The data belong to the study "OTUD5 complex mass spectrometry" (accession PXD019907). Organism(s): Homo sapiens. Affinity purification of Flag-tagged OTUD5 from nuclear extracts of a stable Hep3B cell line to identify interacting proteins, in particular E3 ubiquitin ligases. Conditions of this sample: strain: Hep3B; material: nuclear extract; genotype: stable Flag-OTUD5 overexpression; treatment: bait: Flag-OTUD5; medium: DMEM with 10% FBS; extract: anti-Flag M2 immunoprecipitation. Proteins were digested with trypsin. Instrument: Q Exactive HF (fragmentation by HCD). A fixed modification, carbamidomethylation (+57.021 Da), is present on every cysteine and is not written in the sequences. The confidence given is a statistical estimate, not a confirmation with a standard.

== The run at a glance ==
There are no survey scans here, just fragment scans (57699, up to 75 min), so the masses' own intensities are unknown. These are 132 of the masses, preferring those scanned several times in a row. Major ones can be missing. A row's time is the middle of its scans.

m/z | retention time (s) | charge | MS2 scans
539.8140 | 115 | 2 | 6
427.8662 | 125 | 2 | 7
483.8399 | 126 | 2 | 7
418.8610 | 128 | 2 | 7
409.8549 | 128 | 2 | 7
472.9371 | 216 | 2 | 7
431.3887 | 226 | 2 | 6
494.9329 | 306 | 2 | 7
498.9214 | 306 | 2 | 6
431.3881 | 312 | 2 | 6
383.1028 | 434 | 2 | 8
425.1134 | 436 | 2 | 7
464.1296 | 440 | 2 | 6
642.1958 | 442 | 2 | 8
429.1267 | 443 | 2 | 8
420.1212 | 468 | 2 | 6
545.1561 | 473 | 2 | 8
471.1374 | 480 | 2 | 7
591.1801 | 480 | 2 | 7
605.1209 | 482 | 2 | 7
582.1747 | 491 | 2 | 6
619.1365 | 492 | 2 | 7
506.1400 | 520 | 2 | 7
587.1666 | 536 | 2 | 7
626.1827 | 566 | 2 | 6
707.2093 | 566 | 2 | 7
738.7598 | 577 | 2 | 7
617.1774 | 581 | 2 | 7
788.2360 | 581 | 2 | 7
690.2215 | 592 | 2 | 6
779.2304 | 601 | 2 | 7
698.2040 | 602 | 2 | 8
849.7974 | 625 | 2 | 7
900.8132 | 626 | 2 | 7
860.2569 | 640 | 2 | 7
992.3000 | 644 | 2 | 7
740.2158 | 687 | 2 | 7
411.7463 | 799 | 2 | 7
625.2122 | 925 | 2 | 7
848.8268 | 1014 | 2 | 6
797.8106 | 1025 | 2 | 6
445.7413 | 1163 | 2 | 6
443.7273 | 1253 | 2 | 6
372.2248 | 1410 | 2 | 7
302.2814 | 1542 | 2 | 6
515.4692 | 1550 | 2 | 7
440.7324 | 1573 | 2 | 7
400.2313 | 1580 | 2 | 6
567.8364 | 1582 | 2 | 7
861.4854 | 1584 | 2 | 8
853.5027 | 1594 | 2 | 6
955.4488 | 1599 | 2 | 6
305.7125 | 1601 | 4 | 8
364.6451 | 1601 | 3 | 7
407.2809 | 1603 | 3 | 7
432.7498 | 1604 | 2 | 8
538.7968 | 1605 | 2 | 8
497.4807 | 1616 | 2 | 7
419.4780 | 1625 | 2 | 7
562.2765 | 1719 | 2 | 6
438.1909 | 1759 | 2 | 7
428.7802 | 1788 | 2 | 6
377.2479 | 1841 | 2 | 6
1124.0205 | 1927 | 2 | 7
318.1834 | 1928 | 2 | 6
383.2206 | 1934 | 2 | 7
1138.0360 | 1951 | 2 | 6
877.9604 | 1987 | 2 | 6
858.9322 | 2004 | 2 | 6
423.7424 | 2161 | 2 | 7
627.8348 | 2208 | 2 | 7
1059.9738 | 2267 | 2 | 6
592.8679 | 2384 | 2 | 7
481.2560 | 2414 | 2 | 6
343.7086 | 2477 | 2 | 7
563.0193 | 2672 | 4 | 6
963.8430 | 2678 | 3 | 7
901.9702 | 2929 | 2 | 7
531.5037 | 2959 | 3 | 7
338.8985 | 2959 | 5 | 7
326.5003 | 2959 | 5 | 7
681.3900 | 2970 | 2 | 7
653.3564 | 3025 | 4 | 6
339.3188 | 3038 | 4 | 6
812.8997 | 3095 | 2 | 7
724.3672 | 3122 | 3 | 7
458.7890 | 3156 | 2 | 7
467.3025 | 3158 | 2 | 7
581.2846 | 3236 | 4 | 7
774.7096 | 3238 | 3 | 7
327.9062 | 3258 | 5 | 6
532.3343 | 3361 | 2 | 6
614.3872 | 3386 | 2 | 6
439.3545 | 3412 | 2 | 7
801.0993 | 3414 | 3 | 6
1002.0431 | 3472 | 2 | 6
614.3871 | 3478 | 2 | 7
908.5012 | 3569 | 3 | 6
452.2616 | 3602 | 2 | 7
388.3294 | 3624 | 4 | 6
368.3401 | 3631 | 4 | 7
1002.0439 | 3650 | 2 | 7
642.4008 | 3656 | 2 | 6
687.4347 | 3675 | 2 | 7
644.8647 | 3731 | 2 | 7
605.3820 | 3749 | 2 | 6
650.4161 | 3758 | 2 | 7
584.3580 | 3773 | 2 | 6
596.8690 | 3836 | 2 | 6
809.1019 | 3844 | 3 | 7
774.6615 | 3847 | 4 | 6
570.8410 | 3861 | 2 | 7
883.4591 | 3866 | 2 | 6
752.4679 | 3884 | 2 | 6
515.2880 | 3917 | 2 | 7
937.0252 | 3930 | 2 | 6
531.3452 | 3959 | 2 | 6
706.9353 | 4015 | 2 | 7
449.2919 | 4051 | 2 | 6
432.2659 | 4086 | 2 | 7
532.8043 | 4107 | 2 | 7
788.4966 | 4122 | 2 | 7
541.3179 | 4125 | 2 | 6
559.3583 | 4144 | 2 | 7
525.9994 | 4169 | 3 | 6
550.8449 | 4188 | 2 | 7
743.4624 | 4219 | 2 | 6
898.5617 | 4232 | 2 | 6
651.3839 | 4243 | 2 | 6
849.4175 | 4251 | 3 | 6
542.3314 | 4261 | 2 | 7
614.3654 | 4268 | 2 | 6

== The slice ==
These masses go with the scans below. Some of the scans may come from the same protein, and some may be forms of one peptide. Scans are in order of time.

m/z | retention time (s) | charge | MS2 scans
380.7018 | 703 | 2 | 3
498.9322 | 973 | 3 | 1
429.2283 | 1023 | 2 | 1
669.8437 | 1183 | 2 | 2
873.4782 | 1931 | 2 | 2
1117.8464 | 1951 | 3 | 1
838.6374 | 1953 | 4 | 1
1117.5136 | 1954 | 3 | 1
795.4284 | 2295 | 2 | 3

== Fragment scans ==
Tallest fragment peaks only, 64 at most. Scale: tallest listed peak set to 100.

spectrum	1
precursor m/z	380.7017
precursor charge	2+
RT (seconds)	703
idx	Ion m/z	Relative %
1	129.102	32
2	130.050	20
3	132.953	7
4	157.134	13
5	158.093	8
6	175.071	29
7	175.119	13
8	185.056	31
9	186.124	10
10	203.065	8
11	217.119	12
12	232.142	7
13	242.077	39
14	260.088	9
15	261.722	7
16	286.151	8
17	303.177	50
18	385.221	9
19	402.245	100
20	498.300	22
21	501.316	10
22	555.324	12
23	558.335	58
Sequence: DSGVVGAR (prob. 99%)
Protein: OTU domain-containing protein 5 (OTUD5, Q96G74)
Identified fragments: y1 = 175.12 | y3 = 303.18 | y4 = 402.25 | y5 = 501.32 | y6 = 558.34 | b2 = 203.07 | b3 = 260.09 | y1-NH3 = 158.09 | y3-NH3 = 286.15 | y4-NH3 = 385.22 | b2-H2O = 185.06 | b3-H2O = 242.08 | a2 = 175.07

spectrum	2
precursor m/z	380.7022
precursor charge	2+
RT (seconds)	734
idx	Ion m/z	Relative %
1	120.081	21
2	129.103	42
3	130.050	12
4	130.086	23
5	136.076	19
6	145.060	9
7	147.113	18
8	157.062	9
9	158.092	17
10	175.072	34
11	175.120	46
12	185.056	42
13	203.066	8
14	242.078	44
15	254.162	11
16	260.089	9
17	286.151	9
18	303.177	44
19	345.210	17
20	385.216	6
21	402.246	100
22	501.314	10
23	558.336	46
The same precursor as scan 1. The peaks in common include scan 1's b2, b3, y1, y3, y4, y5 and y6.
Sequence: DSGVVGAR (prob. 99%)
Protein: OTU domain-containing protein 5 (OTUD5, Q96G74)
Identified fragments: y1 = 175.12 | y3 = 303.18 | y4 = 402.25 | y5 = 501.31 | y6 = 558.34 | b2 = 203.07 | b3 = 260.09 | y1-NH3 = 158.09 | y3-NH3 = 286.15 | y4-NH3 = 385.22 | b2-H2O = 185.06 | b3-H2O = 242.08 | a2 = 175.07 | int(SG) = 145.06

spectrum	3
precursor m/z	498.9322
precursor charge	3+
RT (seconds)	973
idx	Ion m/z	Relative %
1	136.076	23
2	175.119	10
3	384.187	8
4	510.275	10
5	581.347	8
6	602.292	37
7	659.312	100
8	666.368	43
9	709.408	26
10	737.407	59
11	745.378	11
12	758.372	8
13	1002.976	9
Sequence: RQAPGVGAVGGGSPER (prob. 90%)
Protein: OTU domain-containing protein 5 (OTUD5, Q96G74)
Identified fragments: y1 = 175.12 | y6 = 602.29 | y7 = 659.31 | y8 = 758.37 | b5 = 510.28 | b7 = 666.37 | b8 = 737.41 | y3-NH3 = 384.19 | a8 = 709.41

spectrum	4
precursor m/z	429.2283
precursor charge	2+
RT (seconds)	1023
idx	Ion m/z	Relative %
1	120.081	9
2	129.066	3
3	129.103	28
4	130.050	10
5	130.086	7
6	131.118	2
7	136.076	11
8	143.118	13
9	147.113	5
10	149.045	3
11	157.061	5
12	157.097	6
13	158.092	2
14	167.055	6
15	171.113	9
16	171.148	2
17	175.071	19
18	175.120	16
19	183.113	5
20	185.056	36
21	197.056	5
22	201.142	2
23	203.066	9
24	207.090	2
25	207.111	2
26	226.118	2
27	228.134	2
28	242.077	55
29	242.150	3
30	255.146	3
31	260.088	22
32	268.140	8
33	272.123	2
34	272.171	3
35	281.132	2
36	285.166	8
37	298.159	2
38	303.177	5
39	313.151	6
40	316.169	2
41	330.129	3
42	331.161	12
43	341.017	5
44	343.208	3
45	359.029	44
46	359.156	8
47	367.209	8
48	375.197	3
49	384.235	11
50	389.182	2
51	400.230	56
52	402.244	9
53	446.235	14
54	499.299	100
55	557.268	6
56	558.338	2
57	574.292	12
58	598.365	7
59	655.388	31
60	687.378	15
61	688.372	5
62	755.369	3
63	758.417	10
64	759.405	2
Relative to scan 2, this peptide measures about 97.05 Da heavier. Shared peaks include scan 2's b2 and b3. Shifted by that mass: that scan's y1 to 272.17 (y2 here), y3 to 400.23 (y4 here), y4 to 499.30 (y5 here), y5 to 598.37 (y6 here), y6 to 655.39 (y7 here).
Sequence: DSGVVGARP (prob. 99%)
Protein: OTU domain-containing protein 5 (OTUD5, Q96G74)
Identified fragments: y2 = 272.17 | y3 = 343.21 | y4 = 400.23 | y5 = 499.30 | y6 = 598.37 | y7 = 655.39 | b2 = 203.07 | b3 = 260.09 | b4 = 359.16 | y2-NH3 = 255.15 | b2-H2O = 185.06 | b3-H2O = 242.08 | a2 = 175.07 | a4 = 331.16 | int(GA) = 129.07 | int(GV-CO) = 129.10 | int(GV) = 157.10 | int(VGA) = 228.13 | int(GAR) = 285.17 | int(VGAR) = 384.24

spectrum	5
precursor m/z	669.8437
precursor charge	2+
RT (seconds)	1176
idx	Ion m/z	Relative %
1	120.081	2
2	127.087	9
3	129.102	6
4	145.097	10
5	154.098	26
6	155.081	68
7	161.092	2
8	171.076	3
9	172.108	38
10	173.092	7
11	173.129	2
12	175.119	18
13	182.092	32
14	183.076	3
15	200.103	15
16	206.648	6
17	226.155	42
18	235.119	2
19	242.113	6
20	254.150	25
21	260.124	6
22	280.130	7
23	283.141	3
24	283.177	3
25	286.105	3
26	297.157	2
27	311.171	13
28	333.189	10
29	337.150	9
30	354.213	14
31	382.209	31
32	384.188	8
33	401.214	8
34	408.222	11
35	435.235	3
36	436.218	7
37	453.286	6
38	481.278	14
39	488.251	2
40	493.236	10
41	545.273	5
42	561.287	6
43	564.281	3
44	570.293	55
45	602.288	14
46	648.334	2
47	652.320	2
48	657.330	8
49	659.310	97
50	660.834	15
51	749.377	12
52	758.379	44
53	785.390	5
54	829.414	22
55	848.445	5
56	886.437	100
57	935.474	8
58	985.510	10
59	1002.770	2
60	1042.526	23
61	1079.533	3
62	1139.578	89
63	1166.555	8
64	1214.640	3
Compared with scan 3, the neutral mass is about 156.10 Da lighter. The peaks in common include that scan's y1, y6, y7 and y8.
Sequence: QAPGVGAVGGGSPER (prob. 99%)
Protein: OTU domain-containing protein 5 (OTUD5, Q96G74)
Identified fragments: y1 = 175.12 | y3 = 401.21 | y4 = 488.25 | y5 = 545.27 | y6 = 602.29 | y7 = 659.31 | y8 = 758.38 | y9 = 829.41 | y10 = 886.44 | y11 = 985.51 | y12 = 1042.53 | y13 = 1139.58 | y13++ = 570.29 | b2 = 200.10 | b3 = 297.16 | y3-NH3 = 384.19 | y13-H2O++ = 561.29 | b2-H2O = 182.09 | b2-NH3 = 183.08 | b3-NH3 = 280.13 | b4-NH3 = 337.15 | b5-H2O = 435.24 | b5-NH3 = 436.22 | b6-NH3 = 493.24 | b7-NH3 = 564.28 | a2 = 172.11 | precursor-H2O++ = 660.83 | int(PG-CO) = 127.09 | int(PG) = 155.08 | int(GSP) = 242.11 | int(PGV) = 254.15 | int(PGVG) = 311.17 | int(PGVGA) = 382.21 | int(PGVGAV) = 481.28

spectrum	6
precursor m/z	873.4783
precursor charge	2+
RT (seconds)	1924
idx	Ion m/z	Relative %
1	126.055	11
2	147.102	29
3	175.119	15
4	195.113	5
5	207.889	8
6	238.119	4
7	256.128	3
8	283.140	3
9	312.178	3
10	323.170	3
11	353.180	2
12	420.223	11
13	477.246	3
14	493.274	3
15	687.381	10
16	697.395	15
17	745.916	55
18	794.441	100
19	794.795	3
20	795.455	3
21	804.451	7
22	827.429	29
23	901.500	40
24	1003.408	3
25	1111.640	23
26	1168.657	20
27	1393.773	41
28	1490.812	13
Sequence: ASPPPQGPLPGPPGALHR (prob. 99%)
Protein: OTU domain-containing protein 5 (OTUD5, Q96G74)
Identified fragments: y1 = 175.12 | y2 = 312.18 | y8 = 804.45 | y9 = 901.50 | y11 = 1111.64 | y12 = 1168.66 | y14 = 1393.77 | y14++ = 697.40 | y15 = 1490.81 | y15++ = 745.92 | y16++ = 794.44 | b3 = 256.13 | b4 = 353.18 | b3-H2O = 238.12 | b9-H2O = 827.43 | int(PP) = 195.11 | int(PQG) = 283.14 | int(PPQ) = 323.17 | int(PPPQ) = 420.22 | int(PPPQG) = 477.25 | int(PQGPL) = 493.27

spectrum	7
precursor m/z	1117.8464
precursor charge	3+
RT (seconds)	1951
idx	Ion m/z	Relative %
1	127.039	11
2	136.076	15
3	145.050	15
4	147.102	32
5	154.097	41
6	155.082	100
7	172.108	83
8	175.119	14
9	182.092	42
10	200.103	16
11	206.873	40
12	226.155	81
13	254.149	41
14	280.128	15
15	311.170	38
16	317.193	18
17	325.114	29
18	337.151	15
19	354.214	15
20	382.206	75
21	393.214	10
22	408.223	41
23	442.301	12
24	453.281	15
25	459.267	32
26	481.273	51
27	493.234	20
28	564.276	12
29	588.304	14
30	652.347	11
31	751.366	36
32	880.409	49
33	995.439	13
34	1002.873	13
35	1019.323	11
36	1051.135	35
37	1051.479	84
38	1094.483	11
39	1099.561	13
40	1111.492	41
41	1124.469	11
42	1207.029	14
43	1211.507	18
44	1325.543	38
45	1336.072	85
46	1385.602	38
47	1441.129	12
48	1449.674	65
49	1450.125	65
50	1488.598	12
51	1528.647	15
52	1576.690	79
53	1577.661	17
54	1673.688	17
Sequence: QAPGVGAVGGGSPEREEVGAGYNSEDEYEAAAAR as its M+1 isotope (prob. 90%)
Protein: OTU domain-containing protein 5 (OTUD5, Q96G74)
Identified fragments: y1 = 175.12 | y3 = 317.19 | y5 = 459.27 | y6 = 588.30 | y7 = 751.37 | y8 = 880.41 | y9 = 995.44 | y10 = 1124.47 | y11 = 1211.51 | y12 = 1325.54 | y13 = 1488.60 | y16 = 1673.69 | y22++ = 1207.03 | y26++ = 1336.07 | y27++ = 1385.60 | y32+++ = 1051.14 | b2 = 200.10 | b16 = 1449.67 | y14-NH3 = 1528.65 | y29-NH3++ = 1441.13 | b2-H2O = 182.09 | b3-NH3 = 280.13 | b4-NH3 = 337.15 | b6-NH3 = 493.23 | b7-NH3 = 564.28 | a2 = 172.11 | precursor-H2O+++ = 1111.49 | int(PGV) = 254.15 | int(PGVG) = 311.17 | int(PGVGA) = 382.21 | int(PGVGAV) = 481.27 | imm Y = 136.08 | y32+++ iso1 = 1051.48

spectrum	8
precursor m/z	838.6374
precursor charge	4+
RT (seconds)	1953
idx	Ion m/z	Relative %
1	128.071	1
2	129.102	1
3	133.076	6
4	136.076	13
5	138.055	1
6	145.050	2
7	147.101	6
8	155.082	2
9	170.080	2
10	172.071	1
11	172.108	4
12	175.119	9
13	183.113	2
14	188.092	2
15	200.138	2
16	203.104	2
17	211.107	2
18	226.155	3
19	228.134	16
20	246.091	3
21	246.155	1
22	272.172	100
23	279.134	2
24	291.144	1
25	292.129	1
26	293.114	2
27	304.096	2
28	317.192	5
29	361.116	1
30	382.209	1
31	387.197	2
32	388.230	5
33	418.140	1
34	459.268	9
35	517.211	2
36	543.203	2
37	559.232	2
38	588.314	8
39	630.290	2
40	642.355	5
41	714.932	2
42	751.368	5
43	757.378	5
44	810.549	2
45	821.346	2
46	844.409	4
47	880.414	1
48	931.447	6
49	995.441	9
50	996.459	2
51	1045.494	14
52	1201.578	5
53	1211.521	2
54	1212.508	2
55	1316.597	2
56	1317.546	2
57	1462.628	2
Sequence: QAPGVGAVGGGSPEREEVGAGYNSEDEYEAAAAR as its M+1 isotope (prob. 90%)
Protein: OTU domain-containing protein 5 (OTUD5, Q96G74)
Identified fragments: y1 = 175.12 | y2 = 246.16 | y3 = 317.19 | y4 = 388.23 | y5 = 459.27 | y6 = 588.31 | y7 = 751.37 | y8 = 880.41 | y9 = 995.44 | y11 = 1211.52 | a2 = 172.11 | int(GGG) = 172.07 | int(VGA) = 228.13 | int(AGY) = 292.13 | int(PGVGA) = 382.21 | imm Y = 136.08

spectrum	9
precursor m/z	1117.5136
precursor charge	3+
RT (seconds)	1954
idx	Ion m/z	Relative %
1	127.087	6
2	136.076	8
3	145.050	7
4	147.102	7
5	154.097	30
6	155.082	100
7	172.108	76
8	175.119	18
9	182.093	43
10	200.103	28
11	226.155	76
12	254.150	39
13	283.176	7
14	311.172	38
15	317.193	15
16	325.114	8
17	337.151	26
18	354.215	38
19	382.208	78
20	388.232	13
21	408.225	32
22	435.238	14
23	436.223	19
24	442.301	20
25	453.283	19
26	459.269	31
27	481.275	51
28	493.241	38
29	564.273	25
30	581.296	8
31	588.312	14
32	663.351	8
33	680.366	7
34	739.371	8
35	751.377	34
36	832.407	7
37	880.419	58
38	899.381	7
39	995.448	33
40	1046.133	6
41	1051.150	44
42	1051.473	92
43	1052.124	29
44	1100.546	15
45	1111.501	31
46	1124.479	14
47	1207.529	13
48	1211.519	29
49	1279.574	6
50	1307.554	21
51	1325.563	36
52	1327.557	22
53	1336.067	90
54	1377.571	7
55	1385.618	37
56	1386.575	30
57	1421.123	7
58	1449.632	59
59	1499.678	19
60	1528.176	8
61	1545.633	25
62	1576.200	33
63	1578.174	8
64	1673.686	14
Against scan 5, this peptide measures about 2011.85 Da heavier. Shared peaks include that scan's b2 and y1. Moved by the same mass, divided by the ion's charge: scan 5's y13++ to 1576.20 (y32++ here).
Sequence: QAPGVGAVGGGSPEREEVGAGYNSEDEYEAAAAR (prob. 99%)
Protein: OTU domain-containing protein 5 (OTUD5, Q96G74)
Identified fragments: y1 = 175.12 | y3 = 317.19 | y4 = 388.23 | y5 = 459.27 | y6 = 588.31 | y7 = 751.38 | y8 = 880.42 | y9 = 995.45 | y10 = 1124.48 | y11 = 1211.52 | y12 = 1325.56 | y14 = 1545.63 | y16 = 1673.69 | y25++ = 1307.55 | y26++ = 1336.07 | y27++ = 1385.62 | y28++ = 1421.12 | y29++ = 1449.63 | y32++ = 1576.20 | y32+++ = 1051.15 | b2 = 200.10 | b7 = 581.30 | b8 = 680.37 | y26-NH3++ = 1327.56 | b2-H2O = 182.09 | b4-NH3 = 337.15 | b5-H2O = 435.24 | b5-NH3 = 436.22 | b6-NH3 = 493.24 | b7-NH3 = 564.27 | b8-NH3 = 663.35 | a2 = 172.11 | precursor-H2O+++ = 1111.50 | int(PG-CO) = 127.09 | int(PG) = 155.08 | int(PGV) = 254.15 | int(PGVG) = 311.17 | int(PGVGA) = 382.21 | int(PGVGAV) = 481.28 | imm Y = 136.08

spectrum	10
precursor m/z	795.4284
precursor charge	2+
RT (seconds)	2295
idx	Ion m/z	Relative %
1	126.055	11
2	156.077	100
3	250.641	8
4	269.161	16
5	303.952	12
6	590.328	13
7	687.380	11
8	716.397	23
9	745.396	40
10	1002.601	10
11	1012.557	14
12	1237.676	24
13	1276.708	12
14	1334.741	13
Compared with scan 6, this peptide measures about 156.10 Da lighter. Moved by the same mass: scan 6's y2 to 156.08 (y1 here), y9 to 745.40 (y8 here), y12 to 1012.56 (y11 here), y14 to 1237.68 (y13 here), y15 to 1334.74 (y14 here).
Sequence: ASPPPQGPLPGPPGALH (prob. 90%)
Protein: OTU domain-containing protein 5 (OTUD5, Q96G74)
Identified fragments: y1 = 156.08 | y2 = 269.16 | y8 = 745.40 | y11 = 1012.56 | y13 = 1237.68 | y14 = 1334.74 | y15++ = 716.40 | int(PPQGPL) = 590.33

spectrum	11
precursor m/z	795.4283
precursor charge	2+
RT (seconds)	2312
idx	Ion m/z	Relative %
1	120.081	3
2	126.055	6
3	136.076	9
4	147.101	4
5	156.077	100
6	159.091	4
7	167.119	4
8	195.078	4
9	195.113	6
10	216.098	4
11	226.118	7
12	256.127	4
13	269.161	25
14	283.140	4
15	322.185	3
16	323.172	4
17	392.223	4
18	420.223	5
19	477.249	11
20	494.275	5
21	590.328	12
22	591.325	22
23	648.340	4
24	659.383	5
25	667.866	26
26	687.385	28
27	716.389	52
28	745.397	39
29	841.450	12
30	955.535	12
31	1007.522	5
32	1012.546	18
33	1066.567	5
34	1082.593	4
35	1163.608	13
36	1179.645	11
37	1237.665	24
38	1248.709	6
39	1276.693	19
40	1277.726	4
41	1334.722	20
The same precursor as scan 10 and at about the same time. Recurring here: that scan's y1, y2, y8, y11, y13, y14 and y15++.
Sequence: ASPPPQGPLPGPPGALH (prob. 99%)
Protein: OTU domain-containing protein 5 (OTUD5, Q96G74)
Identified fragments: y1 = 156.08 | y2 = 269.16 | y5 = 494.28 | y6 = 591.33 | y7 = 648.34 | y8 = 745.40 | y10 = 955.54 | y11 = 1012.55 | y13 = 1237.67 | y14 = 1334.72 | y14++ = 667.87 | y15++ = 716.39 | b3 = 256.13 | y3-H2O = 322.19 | int(PP-CO) = 167.12 | int(PP) = 195.11 | int(PQ) = 226.12 | int(PQG) = 283.14 | int(PPQ) = 323.17 | int(PPPQ) = 420.22 | int(PPPQG) = 477.25 | int(PPQGPL) = 590.33

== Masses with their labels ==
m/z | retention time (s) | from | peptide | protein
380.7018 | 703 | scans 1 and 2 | DSGVVGAR | OTUD5
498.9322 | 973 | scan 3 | RQAPGVGAVGGGSPER | OTUD5
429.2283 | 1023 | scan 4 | DSGVVGARP | OTUD5
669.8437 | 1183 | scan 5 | QAPGVGAVGGGSPER | OTUD5
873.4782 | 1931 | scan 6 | ASPPPQGPLPGPPGALHR | OTUD5
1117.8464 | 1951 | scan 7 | QAPGVGAVGGGSPEREEVGAGYNSEDEYEAAAAR as its M+1 isotope | OTUD5
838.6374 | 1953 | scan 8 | QAPGVGAVGGGSPEREEVGAGYNSEDEYEAAAAR as its M+1 isotope | OTUD5
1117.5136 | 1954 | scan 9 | QAPGVGAVGGGSPEREEVGAGYNSEDEYEAAAAR | OTUD5
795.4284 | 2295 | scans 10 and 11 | ASPPPQGPLPGPPGALH | OTUD5

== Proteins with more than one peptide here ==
- Scans 1, 2, 3, 4, 5, 6, 7, 8, 9, 10 and 11: 7 peptides of OTU domain-containing protein 5 (OTUD5, Q96G74). These scans cover residues 53-61, 63-80 and 153-187 of its 571 residues.